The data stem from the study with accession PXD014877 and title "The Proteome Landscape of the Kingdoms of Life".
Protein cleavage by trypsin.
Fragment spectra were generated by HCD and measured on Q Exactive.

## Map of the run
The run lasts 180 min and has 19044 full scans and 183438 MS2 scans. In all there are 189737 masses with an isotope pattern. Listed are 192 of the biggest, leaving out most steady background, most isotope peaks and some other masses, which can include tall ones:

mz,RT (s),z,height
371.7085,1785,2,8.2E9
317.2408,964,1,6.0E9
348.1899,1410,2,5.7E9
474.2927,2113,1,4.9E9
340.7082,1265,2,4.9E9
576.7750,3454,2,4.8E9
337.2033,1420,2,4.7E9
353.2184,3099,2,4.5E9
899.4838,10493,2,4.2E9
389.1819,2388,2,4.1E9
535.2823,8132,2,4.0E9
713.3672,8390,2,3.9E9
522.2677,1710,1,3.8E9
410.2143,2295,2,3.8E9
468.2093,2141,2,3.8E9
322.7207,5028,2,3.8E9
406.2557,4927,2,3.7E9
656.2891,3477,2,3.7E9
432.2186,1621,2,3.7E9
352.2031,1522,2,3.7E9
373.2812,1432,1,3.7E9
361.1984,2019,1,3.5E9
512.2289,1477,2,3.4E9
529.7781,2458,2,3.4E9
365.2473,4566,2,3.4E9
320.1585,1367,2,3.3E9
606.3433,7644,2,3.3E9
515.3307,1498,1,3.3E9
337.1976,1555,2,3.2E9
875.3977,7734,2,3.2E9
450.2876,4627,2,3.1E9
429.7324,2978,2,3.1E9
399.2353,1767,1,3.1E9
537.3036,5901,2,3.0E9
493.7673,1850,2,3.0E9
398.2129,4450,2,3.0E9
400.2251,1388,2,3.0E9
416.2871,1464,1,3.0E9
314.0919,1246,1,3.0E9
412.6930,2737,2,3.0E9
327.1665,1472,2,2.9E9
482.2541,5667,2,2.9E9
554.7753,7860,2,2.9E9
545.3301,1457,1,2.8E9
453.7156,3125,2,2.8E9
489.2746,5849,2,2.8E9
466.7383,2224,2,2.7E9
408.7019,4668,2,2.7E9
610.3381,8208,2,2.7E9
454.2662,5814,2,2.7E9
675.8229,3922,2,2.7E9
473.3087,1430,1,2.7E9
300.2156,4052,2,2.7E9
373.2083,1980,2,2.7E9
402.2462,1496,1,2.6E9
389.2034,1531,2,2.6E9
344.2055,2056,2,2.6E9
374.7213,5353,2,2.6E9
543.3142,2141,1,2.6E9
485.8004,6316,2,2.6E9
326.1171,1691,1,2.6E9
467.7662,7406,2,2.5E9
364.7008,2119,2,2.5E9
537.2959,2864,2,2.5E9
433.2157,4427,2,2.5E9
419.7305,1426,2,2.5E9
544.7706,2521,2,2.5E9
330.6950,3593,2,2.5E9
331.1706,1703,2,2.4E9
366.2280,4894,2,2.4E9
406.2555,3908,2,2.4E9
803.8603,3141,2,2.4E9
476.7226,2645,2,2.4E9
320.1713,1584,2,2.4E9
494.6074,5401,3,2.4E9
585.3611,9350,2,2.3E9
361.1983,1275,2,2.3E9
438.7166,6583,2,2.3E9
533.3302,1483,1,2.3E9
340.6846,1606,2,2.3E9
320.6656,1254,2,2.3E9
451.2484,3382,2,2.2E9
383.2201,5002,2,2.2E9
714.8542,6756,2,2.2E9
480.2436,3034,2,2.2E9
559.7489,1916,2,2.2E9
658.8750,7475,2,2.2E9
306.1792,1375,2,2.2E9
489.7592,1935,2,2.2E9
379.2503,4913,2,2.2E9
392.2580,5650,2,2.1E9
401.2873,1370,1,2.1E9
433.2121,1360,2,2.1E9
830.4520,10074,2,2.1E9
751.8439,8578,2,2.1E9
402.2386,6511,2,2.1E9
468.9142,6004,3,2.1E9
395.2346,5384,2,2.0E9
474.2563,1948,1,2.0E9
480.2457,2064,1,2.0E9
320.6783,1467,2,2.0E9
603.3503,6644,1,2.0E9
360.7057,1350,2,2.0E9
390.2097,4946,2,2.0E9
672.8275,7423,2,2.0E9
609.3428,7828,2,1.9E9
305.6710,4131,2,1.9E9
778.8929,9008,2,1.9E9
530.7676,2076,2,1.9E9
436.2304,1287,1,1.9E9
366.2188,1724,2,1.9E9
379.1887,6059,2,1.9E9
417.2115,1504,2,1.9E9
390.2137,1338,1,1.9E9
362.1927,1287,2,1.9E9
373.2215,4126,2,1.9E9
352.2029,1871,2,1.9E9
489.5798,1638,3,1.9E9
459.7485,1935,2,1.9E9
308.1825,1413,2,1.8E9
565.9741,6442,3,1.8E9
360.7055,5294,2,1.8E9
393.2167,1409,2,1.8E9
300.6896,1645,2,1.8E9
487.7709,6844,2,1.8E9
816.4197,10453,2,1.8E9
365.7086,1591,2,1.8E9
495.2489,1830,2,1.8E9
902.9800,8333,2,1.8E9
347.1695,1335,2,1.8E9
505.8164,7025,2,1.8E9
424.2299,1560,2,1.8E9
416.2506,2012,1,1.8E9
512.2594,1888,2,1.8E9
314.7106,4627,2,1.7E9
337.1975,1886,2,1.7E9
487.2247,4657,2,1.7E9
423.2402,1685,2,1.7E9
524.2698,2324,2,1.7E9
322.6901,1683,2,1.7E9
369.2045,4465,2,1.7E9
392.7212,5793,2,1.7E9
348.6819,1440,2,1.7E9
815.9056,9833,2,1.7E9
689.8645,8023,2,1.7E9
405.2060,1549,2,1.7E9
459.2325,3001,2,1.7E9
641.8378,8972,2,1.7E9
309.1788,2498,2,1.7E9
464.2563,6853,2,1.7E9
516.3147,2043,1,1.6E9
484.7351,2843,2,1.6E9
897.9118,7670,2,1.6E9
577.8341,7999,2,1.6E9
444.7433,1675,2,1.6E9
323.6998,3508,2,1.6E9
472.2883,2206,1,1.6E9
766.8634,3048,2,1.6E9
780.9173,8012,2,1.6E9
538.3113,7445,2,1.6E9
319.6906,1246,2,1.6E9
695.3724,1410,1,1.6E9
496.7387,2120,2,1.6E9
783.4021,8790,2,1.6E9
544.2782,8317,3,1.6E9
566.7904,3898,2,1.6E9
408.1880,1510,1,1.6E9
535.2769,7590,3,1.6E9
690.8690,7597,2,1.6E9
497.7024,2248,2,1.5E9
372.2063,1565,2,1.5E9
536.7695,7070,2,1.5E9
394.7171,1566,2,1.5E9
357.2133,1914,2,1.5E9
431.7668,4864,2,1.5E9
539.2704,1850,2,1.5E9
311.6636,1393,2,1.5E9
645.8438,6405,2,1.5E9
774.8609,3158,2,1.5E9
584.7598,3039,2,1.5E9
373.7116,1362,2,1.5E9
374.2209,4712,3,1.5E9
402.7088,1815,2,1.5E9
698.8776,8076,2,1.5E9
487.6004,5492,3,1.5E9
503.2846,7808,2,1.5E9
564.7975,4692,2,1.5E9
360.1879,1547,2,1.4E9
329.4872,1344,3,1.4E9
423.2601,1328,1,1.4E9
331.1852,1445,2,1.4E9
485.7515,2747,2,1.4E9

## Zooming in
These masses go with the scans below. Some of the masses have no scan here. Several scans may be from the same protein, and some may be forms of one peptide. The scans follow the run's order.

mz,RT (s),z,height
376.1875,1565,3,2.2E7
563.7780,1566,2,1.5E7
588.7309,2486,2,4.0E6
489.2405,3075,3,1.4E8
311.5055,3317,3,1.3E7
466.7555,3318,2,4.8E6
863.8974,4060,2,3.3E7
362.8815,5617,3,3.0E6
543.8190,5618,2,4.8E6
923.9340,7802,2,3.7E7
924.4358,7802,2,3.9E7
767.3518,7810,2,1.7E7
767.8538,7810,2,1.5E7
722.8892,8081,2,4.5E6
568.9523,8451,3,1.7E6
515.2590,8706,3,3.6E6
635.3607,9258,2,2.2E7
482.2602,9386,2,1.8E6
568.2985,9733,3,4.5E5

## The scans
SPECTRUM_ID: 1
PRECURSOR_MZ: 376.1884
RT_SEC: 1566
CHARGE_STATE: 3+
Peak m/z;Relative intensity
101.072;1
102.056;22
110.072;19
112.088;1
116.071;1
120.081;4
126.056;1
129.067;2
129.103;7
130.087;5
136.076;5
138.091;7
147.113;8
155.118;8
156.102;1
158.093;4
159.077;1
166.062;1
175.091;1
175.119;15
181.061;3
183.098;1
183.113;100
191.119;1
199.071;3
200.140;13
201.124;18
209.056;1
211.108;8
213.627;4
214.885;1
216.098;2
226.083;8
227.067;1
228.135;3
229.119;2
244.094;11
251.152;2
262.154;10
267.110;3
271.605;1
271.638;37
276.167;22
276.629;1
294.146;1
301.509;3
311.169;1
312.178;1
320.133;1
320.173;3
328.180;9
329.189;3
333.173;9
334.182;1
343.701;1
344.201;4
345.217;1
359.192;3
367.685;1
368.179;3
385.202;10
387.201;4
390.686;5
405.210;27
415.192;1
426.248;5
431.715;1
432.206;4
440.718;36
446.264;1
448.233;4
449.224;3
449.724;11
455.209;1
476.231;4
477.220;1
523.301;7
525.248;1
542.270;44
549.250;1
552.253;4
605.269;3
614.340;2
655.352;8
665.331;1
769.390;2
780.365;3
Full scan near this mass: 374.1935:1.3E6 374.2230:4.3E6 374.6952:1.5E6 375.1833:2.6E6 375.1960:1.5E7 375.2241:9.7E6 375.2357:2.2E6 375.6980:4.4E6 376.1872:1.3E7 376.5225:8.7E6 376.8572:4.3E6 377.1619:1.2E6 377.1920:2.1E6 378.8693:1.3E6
Sequence: EVENIHETR (0.99)
Protein: Rho GTPase-activating protein 18 (ARHGAP18, A0A1D5PSK2)
Fragment ions:
542.270: y4
271.638: y4 2+
440.718: y7-H2O 2+
405.210: y3
102.056: a1
276.167: y2
110.072: imm H
201.124: a2
175.119: y1
200.140: internal NI-CO
449.724: y7 2+
244.094: internal EN
385.202: y6 2+
328.180: y5 2+
333.173: y8 3+
226.083: internal EN-H2O
655.352: y5
211.108: b2-H2O
387.201: y3-H2O
158.093: y1-NH3
267.110: internal HE
228.135: internal NI
229.119: b2
251.152: internal IH
769.390: y6
216.098: internal EN-CO
525.248: y4-NH3
112.088: imm R-NH3

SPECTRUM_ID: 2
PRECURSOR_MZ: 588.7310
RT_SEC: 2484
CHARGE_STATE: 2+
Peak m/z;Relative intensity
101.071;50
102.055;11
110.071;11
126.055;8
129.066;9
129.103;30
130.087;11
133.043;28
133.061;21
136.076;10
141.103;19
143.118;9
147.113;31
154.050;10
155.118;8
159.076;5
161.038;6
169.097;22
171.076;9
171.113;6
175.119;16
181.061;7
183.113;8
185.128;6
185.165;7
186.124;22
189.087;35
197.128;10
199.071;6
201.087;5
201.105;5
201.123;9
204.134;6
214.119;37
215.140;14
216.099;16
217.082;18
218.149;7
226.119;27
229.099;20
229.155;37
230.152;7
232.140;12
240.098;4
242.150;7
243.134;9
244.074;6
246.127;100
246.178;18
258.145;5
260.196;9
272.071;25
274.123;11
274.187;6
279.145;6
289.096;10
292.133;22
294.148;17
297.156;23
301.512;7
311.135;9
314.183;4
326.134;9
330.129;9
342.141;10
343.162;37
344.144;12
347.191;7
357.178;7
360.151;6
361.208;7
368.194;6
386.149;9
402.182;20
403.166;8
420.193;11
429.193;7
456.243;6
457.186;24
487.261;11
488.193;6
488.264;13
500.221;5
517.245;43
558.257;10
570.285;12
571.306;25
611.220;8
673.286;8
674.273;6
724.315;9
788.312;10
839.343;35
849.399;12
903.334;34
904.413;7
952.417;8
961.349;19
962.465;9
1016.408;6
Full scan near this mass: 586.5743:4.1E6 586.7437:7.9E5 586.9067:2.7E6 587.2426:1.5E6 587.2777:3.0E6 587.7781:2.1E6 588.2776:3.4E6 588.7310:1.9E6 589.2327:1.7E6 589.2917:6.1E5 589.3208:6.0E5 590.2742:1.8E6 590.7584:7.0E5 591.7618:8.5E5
Sequence: C[+57.0215]LDDDTYM[+15.9949]K (0.99)
Protein: Rho GTPase-activating protein 18 (ARHGAP18, A0A1D5PSK2)
Fragment ions:
246.127: a2
839.343: y7-CH4SO
903.334: y7
147.113: y1
129.103: y1-H2O
133.043: a1
294.148: y2
130.087: y1-NH3
274.123: b2
136.076: imm Y
788.312: y6
558.257: y4
724.315: y6-CH4SO
386.149: y6-NH3 2+
673.286: y5

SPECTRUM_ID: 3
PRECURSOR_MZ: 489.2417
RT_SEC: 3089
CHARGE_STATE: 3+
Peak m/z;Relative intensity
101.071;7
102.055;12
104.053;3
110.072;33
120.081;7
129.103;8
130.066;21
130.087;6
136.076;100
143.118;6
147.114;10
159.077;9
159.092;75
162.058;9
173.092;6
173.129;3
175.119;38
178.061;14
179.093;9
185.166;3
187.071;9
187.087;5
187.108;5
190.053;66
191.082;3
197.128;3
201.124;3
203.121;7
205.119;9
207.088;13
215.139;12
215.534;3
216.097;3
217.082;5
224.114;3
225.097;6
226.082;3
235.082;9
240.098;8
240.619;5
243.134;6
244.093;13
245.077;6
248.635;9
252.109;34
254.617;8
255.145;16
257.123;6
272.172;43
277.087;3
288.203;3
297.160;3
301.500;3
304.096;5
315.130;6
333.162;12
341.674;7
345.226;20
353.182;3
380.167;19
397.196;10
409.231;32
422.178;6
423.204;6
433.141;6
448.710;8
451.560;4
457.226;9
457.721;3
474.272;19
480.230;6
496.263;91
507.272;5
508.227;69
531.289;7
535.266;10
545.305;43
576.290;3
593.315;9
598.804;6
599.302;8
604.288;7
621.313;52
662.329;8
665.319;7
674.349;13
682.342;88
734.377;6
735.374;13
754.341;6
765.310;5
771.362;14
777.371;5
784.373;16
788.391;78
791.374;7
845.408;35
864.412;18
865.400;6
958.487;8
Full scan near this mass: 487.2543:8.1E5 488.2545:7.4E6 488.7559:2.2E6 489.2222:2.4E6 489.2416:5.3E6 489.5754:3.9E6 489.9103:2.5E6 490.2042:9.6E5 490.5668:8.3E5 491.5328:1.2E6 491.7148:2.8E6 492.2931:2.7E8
Sequence: MGFATLYWSHPR (0.25) or MGFATLWYSHPR (0.10)
These differ by one swap of neighbours.
Fragment ions (first sequence):
136.076: imm Y
496.263: y4
682.342: y5
159.092: imm W
508.227: b5
621.313: b6
272.172: y2
175.119: y1
845.408: y6
110.072: imm H
409.231: y3
784.373: b7
255.145: y2-NH3
207.088: internal SH-H2O
215.139: internal TL
333.162: y5-NH3 2+
593.315: a6
205.119: y3 2+
248.635: y4 2+
958.487: y7
120.081: imm F
665.319: y5-NH3
341.674: y5 2+
225.097: internal SH
480.230: a5
423.204: y6 2+
173.092: internal AT
104.053: imm M
197.128: internal TL-H2O

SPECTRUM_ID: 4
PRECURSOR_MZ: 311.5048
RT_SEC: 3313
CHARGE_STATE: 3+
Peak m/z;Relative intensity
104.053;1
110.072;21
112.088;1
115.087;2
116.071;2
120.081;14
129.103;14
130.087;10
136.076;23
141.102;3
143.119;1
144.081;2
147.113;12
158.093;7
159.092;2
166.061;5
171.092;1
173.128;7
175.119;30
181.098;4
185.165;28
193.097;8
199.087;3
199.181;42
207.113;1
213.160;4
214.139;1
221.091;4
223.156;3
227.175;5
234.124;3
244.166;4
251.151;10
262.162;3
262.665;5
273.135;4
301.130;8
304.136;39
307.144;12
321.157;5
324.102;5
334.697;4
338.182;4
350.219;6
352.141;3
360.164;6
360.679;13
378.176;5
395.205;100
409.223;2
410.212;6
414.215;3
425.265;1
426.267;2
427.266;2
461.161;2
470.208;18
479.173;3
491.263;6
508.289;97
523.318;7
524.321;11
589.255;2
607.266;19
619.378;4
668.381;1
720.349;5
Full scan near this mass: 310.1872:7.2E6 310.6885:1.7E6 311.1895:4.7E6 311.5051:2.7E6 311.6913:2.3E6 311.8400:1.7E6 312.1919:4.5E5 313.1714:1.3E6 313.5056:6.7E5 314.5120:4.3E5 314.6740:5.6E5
Sequence: LVLHYC[+57.0215]K (0.99)
Protein: Ubiquitin-like protein ATG12 (ATG12, A0A8V0Y262)
Fragment ions:
304.136: y4 2+
185.165: a2
136.076: imm Y
110.072: imm H
607.266: y4
470.208: y3
129.103: y1-H2O
360.679: y5 2+
147.113: y1
307.144: y2
130.087: y1-NH3
410.212: y6 2+
350.219: internal VLH
720.349: y5
213.160: b2
414.215: internal LHY
589.255: y4-H2O
461.161: internal HYC[+57.0215]

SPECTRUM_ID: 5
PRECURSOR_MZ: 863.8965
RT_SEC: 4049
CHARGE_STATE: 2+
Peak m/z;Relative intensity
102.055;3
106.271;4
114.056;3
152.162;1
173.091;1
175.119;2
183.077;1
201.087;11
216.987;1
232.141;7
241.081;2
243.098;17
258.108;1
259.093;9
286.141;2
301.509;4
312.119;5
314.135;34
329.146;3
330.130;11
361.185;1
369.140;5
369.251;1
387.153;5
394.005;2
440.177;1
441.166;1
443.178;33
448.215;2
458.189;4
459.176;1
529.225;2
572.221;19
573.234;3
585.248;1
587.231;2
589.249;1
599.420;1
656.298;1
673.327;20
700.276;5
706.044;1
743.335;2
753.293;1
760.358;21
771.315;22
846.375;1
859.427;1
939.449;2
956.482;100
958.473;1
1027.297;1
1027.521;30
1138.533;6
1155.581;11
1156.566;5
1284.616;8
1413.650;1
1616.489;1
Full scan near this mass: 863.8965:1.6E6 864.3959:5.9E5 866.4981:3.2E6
Sequence: [+42.0106]-AEAEEQAPVSPQSEGR (0.99)
Protein: Ubiquitin-like protein ATG12 (ATG12, A0A8V0Y262)
Fragment ions:
956.482: y9
314.135: b3
443.178: b4
1027.521: y10
771.315: b7
760.358: y7
673.327: y6
572.221: b5
243.098: b2
201.087: internal EA
330.130: internal EAE
1155.581: y11
259.093: internal EE
1284.616: y12
232.141: y2
312.119: internal EAE-H2O
387.153: internal EEQ
700.276: b6
369.140: internal EEQ-H2O
458.189: internal AEEQ
114.056: b1
102.055: imm E
329.146: internal EQA
448.215: y4
939.449: y9-NH3
241.081: internal EE-H2O
286.141: a3
175.119: y1
743.335: y7-NH3
258.108: internal EQ
1413.650: y13
459.176: internal EAEE
361.185: y3
859.427: y8
183.077: internal EA-H2O
173.091: internal EA-CO
656.298: y6-NH3

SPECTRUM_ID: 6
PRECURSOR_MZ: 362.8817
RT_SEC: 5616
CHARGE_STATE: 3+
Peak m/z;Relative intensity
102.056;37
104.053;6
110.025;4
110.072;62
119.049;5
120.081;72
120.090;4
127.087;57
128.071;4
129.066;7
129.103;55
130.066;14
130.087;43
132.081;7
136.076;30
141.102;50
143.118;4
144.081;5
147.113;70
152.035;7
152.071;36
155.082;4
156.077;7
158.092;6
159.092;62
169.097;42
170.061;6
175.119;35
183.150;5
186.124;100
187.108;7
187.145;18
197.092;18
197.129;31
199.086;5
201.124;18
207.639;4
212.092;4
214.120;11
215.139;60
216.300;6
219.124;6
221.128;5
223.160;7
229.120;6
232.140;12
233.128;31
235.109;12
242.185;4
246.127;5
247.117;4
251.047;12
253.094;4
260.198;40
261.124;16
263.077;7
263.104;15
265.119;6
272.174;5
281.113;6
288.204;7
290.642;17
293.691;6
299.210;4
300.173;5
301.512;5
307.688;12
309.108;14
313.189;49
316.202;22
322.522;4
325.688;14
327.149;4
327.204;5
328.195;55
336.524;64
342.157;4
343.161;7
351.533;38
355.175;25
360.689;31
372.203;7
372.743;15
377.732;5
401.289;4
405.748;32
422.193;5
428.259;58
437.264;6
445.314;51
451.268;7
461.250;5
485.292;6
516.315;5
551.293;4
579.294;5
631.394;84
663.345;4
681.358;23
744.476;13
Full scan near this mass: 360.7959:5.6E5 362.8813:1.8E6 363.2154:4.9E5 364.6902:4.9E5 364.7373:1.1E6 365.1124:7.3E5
Sequence: NVEIWK[+57.0215]IK (0.90)
Protein: Eukaryotic peptide chain release factor subunit 1 (ETF1, P62495, Homo sapiens) (or a close relative)
Fragment ions:
186.124: a2
631.394: y4
147.113: y1
159.092: imm W
428.259: y6-H2O 2+
129.103: y1-H2O
445.314: y3
130.087: y1-NH3
260.198: y2
102.056: imm E
316.202: y4 2+
197.092: b2-NH3
372.743: y5 2+
744.476: y5
307.688: y4-NH3 2+
214.120: b2
343.161: b3
223.160: y3 2+
485.292: internal IWK[+57.0215]
437.264: y6 2+
242.185: y2-H2O

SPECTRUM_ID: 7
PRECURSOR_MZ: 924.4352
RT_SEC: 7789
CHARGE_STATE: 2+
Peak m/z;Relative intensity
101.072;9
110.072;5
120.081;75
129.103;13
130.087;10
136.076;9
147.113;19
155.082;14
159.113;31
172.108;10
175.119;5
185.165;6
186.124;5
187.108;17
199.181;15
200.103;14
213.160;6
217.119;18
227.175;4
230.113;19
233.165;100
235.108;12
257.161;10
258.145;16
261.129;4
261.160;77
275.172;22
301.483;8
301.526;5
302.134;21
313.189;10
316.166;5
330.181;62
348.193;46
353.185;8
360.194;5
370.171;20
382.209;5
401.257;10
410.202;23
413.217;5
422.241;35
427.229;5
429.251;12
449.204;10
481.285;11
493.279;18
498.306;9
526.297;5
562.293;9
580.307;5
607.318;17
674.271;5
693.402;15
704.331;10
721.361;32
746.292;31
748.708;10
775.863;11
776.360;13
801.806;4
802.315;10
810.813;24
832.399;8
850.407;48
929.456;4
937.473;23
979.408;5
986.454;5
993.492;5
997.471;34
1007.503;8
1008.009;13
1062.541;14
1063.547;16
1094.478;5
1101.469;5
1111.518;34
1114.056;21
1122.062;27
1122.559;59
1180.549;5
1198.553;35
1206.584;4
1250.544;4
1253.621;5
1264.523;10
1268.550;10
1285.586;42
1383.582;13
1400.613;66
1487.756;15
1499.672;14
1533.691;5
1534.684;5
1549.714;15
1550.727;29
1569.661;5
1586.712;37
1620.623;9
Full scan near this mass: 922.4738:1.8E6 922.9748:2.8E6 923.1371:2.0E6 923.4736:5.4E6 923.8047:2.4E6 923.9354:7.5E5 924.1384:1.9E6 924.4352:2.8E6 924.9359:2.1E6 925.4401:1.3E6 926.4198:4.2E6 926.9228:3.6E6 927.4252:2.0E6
Sequence: LFSVDSSNFENNAFQK selected as M+1 (0.99)
Protein: diphthine methyl ester synthase (DPH5, F1P418)
Fragment ions:
233.165: a2
261.160: b2
120.081: imm F
1400.613: y12
330.181: b3-H2O
348.193: b3
1285.586: y11
1586.712: y14
1198.553: y10
422.241: y3
1111.518: y9
997.471: b9
721.361: y6
159.113: internal SV-CO
275.172: y2
302.134: internal SVD
147.113: y1
493.279: y4
187.108: internal SV
607.318: y5
258.145: y2-NH3
1499.672: y13
1383.582: y12-NH3
129.103: y1-H2O
235.108: internal FS
429.251: b4-H2O
449.204: internal FSVD
257.161: y2-H2O
704.331: y6-NH3
130.087: y1-NH3
1268.550: y11-NH3
562.293: b5
101.072: imm Q
1180.549: y10-H2O

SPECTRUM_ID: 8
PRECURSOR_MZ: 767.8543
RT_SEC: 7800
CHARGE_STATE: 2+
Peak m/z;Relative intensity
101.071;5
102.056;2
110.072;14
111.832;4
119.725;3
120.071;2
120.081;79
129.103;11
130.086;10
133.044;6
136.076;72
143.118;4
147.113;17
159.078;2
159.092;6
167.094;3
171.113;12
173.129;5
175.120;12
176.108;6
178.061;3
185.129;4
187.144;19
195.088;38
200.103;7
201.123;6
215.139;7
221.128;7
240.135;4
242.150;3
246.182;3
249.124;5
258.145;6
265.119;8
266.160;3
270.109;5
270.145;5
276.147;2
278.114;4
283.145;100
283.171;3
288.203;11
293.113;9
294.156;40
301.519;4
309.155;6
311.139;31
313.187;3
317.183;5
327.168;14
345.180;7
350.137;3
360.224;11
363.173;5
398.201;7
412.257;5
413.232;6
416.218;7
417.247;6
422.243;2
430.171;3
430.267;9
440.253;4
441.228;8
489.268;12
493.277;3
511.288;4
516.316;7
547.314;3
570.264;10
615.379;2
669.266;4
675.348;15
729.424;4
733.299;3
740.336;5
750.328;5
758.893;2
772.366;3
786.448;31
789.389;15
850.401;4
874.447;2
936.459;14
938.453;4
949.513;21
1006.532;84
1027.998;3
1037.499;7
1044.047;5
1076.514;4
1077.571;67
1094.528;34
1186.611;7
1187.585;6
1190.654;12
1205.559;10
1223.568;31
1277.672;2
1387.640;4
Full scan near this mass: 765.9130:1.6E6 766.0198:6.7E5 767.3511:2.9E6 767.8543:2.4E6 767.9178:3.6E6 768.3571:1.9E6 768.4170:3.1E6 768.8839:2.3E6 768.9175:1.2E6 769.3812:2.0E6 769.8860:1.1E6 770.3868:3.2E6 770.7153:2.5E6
Sequence: FYEGTFNWENVK selected as M+1 (0.99)
Protein: Rho GTPase-activating protein 18 (ARHGAP18, A0A1D5PSK2)
Fragment ions:
283.145: a2
120.081: imm F
136.076: imm Y
1094.528: y9
311.139: b2
1223.568: y10
147.113: y1
789.389: y6
675.348: y5
936.459: y7
489.268: y4
129.103: y1-H2O
360.224: y3
130.086: y1-NH3
1205.559: y10-H2O
293.113: internal YE
265.119: internal YE-CO
221.128: internal TF-CO
1037.499: y8
159.092: imm W
249.124: internal TF
1076.514: y9-H2O
772.366: y6-NH3
246.182: y2
350.137: internal YEG
430.171: internal NWE
159.078: internal GT
102.056: imm E

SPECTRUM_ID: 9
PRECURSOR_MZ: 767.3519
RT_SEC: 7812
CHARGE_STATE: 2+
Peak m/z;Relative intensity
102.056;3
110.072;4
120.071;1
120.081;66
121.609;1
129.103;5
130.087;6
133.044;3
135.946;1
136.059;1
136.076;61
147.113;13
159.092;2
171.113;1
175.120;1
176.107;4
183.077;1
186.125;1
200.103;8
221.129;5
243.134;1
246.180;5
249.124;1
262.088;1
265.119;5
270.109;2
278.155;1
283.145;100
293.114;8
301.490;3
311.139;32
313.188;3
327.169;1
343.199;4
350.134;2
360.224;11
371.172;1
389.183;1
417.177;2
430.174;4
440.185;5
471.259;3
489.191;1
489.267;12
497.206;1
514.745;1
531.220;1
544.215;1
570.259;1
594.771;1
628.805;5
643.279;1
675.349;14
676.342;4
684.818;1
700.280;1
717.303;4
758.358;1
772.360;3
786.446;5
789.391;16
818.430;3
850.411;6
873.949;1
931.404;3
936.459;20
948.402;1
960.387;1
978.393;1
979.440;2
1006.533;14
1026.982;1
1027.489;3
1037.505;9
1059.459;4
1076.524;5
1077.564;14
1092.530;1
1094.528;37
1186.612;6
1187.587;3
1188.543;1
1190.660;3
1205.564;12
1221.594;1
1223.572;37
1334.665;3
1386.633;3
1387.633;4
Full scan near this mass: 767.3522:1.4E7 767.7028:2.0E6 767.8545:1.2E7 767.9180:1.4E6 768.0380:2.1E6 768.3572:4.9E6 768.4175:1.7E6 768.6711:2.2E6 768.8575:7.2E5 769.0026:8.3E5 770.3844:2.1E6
Sequence: FYEGTFNWENVK (0.99)
Protein: Rho GTPase-activating protein 18 (ARHGAP18, A0A1D5PSK2)
Fragment ions:
283.145: a2
120.081: imm F
136.076: imm Y
1094.528: y9
1223.572: y10
311.139: b2
936.459: y7
789.391: y6
675.349: y5
147.113: y1
1205.564: y10-H2O
489.267: y4
360.224: y3
1037.505: y8
293.114: internal YE
130.087: y1-NH3
129.103: y1-H2O
1076.524: y9-H2O
265.119: internal YE-CO
221.129: internal TF-CO
246.180: y2
440.185: b3
430.174: internal NWE
343.199: y3-NH3
1387.633: y11 isotope
1386.633: y11
471.259: y4-H2O
772.360: y6-NH3
102.056: imm E
159.092: imm W
350.134: internal YEG
249.124: internal TF
544.215: internal NWEN
684.818: y11-H2O 2+
497.206: b4
Likely interfering peptide: LGSSLAGYGNVVELR (2+, m/z 767.92): b2 171.113, y1 175.120, y7 786.446, y9 1006.533, y10 1077.564, y11 1190.660

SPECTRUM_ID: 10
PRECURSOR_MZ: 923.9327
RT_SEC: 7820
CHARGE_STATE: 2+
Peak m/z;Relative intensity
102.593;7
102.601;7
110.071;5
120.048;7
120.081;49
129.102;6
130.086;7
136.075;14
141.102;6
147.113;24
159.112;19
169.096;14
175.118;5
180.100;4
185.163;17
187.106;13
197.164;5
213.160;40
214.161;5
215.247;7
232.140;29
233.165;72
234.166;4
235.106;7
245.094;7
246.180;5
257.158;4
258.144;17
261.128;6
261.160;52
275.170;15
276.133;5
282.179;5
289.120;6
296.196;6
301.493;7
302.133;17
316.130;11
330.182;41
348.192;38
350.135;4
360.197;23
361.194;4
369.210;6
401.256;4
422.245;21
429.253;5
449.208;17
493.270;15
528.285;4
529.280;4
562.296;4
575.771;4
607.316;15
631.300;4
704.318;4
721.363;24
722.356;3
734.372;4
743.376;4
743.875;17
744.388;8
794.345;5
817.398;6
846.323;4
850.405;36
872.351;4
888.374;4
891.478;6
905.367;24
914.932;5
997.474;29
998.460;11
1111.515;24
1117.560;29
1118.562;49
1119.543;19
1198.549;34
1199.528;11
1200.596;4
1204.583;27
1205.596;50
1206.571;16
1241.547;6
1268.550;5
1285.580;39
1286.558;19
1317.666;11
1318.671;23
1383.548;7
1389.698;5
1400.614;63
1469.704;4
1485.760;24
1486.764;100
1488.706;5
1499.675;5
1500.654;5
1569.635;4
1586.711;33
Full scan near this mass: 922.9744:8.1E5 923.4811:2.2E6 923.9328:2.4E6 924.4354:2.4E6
Sequence: LFSVDSSNFENNAFQK (0.99)
Protein: diphthine methyl ester synthase (DPH5, F1P418)
Fragment ions:
233.165: a2
1400.614: y12
261.160: b2
120.081: imm F
330.182: b3-H2O
1285.580: y11
348.192: b3
850.405: b8
1198.549: y10
1586.711: y14
997.474: b9
1111.515: y9
147.113: y1
721.363: y6
422.245: y3
159.112: internal SV-CO
258.144: y2-NH3
302.133: internal SVD
493.270: y4
607.316: y5
275.170: y2
169.096: internal SV-H2O
187.106: internal SV
130.086: y1-NH3
235.106: internal FS
129.102: y1-H2O
429.253: b4-H2O
1499.675: y13
276.133: internal FQ
914.932: precursor-H2O 2+
1268.550: y11-NH3
562.296: b5
631.300: b6-H2O
Likely interfering peptide: VLM[+15.9949]PALSPTMEEGNIVK (2+, m/z 922.98): b2 213.160, y2 246.180, b3 360.197, b5 528.285, y10 1117.560, y11 1204.583, y12 1317.666, y14 1485.760

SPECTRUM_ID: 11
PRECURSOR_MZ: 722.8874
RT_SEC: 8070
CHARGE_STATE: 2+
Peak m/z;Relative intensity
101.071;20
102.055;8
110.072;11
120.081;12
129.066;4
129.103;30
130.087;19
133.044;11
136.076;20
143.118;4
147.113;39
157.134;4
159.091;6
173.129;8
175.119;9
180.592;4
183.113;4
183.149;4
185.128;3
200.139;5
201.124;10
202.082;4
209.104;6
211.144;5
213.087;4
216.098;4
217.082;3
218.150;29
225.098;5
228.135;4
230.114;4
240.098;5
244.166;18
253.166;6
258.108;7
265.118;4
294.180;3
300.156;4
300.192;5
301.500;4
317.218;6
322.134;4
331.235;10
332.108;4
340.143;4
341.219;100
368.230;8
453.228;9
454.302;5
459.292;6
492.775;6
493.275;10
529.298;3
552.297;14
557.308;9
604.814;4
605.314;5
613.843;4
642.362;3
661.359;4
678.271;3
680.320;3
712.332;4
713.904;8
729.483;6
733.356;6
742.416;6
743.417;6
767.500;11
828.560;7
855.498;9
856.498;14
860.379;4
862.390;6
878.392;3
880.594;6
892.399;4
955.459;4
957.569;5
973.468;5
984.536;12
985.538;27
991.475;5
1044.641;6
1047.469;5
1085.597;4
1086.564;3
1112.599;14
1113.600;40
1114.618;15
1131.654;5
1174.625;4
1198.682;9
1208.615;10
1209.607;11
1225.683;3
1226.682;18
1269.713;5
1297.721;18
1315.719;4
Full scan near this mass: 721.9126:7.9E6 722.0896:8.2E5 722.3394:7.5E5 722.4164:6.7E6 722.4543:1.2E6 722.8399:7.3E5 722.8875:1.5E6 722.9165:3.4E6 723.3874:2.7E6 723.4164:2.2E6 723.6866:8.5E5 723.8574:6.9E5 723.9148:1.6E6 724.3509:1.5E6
Sequence: GN[+0.9840]GTSM[+15.9949]ISLIIPPK (0.95)
Protein: Eukaryotic peptide chain release factor subunit 1 (ETF1, P62495, Homo sapiens) (or a close relative)
Fragment ions:
341.219: y3
147.113: y1
129.103: y1-H2O
130.087: y1-NH3
244.166: y2
767.500: y7
1198.682: y11-NH3
880.594: y8
454.302: y4
991.475: b10
973.468: b10-H2O
202.082: a3
860.379: b9-H2O
678.271: b7
878.392: b9

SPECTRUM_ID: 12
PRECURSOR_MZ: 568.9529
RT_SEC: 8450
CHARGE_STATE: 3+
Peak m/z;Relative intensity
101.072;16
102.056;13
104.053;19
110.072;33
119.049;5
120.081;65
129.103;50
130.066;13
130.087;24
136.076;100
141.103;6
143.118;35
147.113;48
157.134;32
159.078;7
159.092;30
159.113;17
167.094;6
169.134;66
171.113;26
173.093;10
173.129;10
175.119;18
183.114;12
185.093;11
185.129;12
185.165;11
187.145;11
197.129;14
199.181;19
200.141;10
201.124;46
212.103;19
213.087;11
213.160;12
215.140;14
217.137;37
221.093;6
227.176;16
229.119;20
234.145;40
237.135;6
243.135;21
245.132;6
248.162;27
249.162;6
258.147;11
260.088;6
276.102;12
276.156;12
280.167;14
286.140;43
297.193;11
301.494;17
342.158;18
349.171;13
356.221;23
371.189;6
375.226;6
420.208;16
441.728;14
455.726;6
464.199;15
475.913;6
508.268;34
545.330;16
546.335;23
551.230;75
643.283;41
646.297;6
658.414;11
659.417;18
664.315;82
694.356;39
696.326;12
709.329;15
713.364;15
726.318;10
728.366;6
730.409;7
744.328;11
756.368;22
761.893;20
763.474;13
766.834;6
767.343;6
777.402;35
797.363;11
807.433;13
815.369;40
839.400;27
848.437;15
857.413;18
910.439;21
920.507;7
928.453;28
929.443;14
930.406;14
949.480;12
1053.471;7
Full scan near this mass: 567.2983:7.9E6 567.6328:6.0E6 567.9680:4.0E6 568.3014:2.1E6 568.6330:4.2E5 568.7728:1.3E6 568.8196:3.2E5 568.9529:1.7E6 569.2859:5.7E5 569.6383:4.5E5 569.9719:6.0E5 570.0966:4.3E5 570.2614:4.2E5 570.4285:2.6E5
Sequence: FH[+57.0215]TEALTALLSDDSK (0.70)
Protein: Eukaryotic peptide chain release factor subunit 1 (ETF1, P62495, Homo sapiens), if the peptide is right
Fragment ions:
664.315: y6
551.230: y5
120.081: imm F
129.103: y1-H2O
147.113: y1
643.283: b5
234.145: y2
777.402: y7
110.072: imm H
928.453: b8
839.400: b7-H2O
130.087: y1-NH3
756.368: b6
910.439: b8-H2O
857.413: b7
342.158: b2
420.208: b7-H2O 2+
464.199: y4
848.437: y8
102.056: imm E
349.171: y3
949.480: y9
455.726: b8-H2O 2+

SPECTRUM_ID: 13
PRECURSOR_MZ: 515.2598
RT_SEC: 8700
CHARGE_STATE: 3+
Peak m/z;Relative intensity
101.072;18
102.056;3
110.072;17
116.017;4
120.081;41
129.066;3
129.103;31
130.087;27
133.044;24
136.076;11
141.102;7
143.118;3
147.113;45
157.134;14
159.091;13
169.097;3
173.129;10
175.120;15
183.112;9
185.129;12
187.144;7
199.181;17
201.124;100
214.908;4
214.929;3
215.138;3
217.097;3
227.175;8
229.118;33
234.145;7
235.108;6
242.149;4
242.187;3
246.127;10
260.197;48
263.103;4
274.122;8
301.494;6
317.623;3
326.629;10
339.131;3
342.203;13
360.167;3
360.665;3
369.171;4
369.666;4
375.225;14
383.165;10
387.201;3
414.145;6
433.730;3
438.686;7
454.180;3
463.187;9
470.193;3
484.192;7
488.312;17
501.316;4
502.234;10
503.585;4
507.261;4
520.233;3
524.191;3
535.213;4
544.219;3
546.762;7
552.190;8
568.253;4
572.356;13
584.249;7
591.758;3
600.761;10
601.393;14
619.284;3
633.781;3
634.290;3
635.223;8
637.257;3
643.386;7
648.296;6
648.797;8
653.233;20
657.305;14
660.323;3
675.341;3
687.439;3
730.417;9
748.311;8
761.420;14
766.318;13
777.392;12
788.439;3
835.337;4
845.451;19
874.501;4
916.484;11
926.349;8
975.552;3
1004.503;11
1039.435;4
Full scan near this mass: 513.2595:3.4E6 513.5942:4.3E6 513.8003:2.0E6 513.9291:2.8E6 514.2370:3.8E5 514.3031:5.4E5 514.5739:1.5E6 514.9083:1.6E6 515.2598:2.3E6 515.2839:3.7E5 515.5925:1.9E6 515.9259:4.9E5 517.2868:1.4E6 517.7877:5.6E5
Sequence: QN[+0.9840]GMHTLC[+57.0215]LLDIK (0.90)
Protein: diphthine methyl ester synthase (DPH5, F1P418)
Fragment ions:
260.197: y2
147.113: y1
129.103: y1-H2O
130.087: y1-NH3
133.044: imm C(cam)
653.233: b6-NH3
101.072: a1
110.072: imm H
488.312: y4
601.393: y5
375.225: y3
761.420: y6
342.203: internal LLD
766.318: b7-NH3
326.629: b6-H2O 2+
502.234: internal C[+57.0215]LLD
383.165: b7-H2O 2+
463.187: b8-H2O 2+
552.190: b5-NH3
926.349: b8-NH3
414.145: b4-H2O
1039.435: b9-NH3
874.501: y7
242.187: y2-H2O
633.781: b11-H2O 2+
975.552: y8

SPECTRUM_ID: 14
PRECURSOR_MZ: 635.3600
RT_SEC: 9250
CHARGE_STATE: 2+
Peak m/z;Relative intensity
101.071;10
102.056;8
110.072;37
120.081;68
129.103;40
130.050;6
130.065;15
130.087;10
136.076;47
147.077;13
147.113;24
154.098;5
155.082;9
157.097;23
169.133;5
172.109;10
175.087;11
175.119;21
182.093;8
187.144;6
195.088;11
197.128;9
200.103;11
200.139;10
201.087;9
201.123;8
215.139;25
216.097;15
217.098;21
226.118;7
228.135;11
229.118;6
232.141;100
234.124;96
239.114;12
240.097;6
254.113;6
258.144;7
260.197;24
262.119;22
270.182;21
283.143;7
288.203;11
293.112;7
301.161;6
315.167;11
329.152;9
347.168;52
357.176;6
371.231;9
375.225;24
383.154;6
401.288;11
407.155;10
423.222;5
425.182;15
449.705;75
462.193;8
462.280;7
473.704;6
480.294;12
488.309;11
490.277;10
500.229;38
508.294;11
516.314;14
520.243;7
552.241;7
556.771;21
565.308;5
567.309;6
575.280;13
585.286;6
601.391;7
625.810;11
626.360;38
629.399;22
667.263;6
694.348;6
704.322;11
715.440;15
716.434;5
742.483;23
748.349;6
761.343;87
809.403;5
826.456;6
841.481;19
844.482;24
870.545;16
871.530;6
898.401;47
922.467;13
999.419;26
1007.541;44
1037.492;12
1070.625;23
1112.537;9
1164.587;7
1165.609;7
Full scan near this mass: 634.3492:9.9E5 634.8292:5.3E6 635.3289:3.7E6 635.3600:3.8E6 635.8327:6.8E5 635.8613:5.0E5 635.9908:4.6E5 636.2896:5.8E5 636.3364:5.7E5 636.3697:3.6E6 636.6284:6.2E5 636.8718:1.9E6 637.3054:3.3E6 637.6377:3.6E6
Sequence: QAAEQLLDIIR (0.90)
Protein: diphthine methyl ester synthase (DPH5, F1P418)
Fragment ions:
626.360: precursor-H2O 2+
1070.625: y9
742.483: y6
629.399: y5
175.119: y1
870.545: y7
516.314: y4
401.288: y3
200.103: b2
288.203: y2
101.071: a1
172.109: a2
102.056: imm E
182.093: b2-H2O
383.154: b4-NH3
254.113: b3-NH3

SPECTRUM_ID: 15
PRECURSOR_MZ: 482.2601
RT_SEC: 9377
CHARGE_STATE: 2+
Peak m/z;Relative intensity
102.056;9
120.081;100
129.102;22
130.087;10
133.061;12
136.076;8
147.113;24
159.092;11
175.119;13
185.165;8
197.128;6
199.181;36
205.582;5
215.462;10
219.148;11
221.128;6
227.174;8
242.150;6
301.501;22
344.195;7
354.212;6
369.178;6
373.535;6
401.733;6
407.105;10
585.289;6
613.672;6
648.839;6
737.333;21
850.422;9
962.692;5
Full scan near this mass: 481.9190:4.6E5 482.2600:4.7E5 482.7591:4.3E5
Sequence: unassigned

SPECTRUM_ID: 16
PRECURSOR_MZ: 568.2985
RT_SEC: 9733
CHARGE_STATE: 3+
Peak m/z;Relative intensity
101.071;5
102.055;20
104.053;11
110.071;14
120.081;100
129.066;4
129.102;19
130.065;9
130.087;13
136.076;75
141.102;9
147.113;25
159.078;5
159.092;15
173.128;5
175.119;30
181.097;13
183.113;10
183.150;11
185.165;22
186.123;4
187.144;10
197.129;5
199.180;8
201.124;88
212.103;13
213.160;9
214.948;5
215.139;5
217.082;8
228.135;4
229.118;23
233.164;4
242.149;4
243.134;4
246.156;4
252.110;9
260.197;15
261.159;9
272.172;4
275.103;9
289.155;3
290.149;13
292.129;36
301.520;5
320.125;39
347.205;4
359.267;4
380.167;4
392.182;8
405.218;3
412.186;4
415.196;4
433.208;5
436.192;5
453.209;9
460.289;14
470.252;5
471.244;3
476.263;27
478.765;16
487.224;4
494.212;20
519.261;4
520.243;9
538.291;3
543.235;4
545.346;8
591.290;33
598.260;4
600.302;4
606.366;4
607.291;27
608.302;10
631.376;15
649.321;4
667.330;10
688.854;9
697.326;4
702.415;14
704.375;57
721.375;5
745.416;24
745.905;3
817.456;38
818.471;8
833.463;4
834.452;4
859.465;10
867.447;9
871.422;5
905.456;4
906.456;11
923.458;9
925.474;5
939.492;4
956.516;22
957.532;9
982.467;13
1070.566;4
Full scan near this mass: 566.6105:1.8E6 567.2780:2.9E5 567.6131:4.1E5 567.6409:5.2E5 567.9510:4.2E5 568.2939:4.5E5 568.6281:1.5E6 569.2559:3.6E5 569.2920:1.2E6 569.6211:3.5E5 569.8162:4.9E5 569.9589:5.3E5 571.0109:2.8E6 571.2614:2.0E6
Sequence: DLYQLNPNAEWVIK (0.99)
Protein: Rho GTPase-activating protein 18 (ARHGAP18, A0A1D5PSK2)
Fragment ions:
201.124: a2
136.076: imm Y
147.113: y1
745.416: y6
229.118: b2
956.516: y8
102.055: imm E
129.102: y1-H2O
478.765: y8 2+
260.197: y2
159.092: imm W
130.087: y1-NH3
859.465: y7
520.243: b4
392.182: b3
545.346: y4
101.071: imm Q
470.252: y8-NH3 2+
415.196: internal EWV
1070.566: y9
412.186: internal PNAE
598.260: internal PNAEW
519.261: internal YQLN
359.267: y3
939.492: y8-NH3

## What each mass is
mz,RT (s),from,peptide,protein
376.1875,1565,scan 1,EVENIHETR,ARHGAP18
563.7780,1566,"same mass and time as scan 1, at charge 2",EVENIHETR,ARHGAP18
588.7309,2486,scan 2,C[+57.0215]LDDDTYM[+15.9949]K,ARHGAP18
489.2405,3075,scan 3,MGFATLYWSHPR (only a guess),-
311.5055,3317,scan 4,LVLHYC[+57.0215]K,ATG12
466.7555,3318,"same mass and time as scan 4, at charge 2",LVLHYC[+57.0215]K,ATG12
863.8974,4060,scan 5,[+42.0106]-AEAEEQAPVSPQSEGR,ATG12
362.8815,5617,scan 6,NVEIWK[+57.0215]IK,ETF1 (or a close relative)
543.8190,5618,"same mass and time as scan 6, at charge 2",NVEIWK[+57.0215]IK,ETF1 (or a close relative)
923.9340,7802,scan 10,LFSVDSSNFENNAFQK,DPH5
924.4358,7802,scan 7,LFSVDSSNFENNAFQK selected as M+1,DPH5
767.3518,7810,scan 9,FYEGTFNWENVK,ARHGAP18
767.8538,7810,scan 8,FYEGTFNWENVK selected as M+1,ARHGAP18
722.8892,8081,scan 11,GN[+0.9840]GTSM[+15.9949]ISLIIPPK,ETF1 (or a close relative)
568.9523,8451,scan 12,FH[+57.0215]TEALTALLSDDSK (uncertain),"ETF1, if the peptide is right"
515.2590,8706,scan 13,QN[+0.9840]GMHTLC[+57.0215]LLDIK,DPH5
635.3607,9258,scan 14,QAAEQLLDIIR,DPH5
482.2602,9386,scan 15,unassigned,-
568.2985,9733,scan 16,DLYQLNPNAEWVIK,ARHGAP18

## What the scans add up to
- Scans 1, 2, 8, 9 and 16: 4 peptides of Rho GTPase-activating protein 18 (ARHGAP18, A0A1D5PSK2). These scans cover residues 65-73, 371-382 and 626-648 of its 652 residues.
- Scans 4 and 5: 2 peptides of Ubiquitin-like protein ATG12 (ATG12, A0A8V0Y262). These scans cover residues 2-17 and 153-159 of its 164 residues.
- Scans 6 and 11: 2 peptides of Eukaryotic peptide chain release factor subunit 1 (ETF1, P62495, Homo sapiens). These scans cover residues 11-18 and 29-42 of its 437 residues. Each could also come from a close relative. Scan 12 may belong here too.
- Scans 7, 10, 13 and 14: 3 peptides of diphthine methyl ester synthase (DPH5, F1P418). These scans cover residues 154-166, 192-202 and 268-283 of its 285 residues.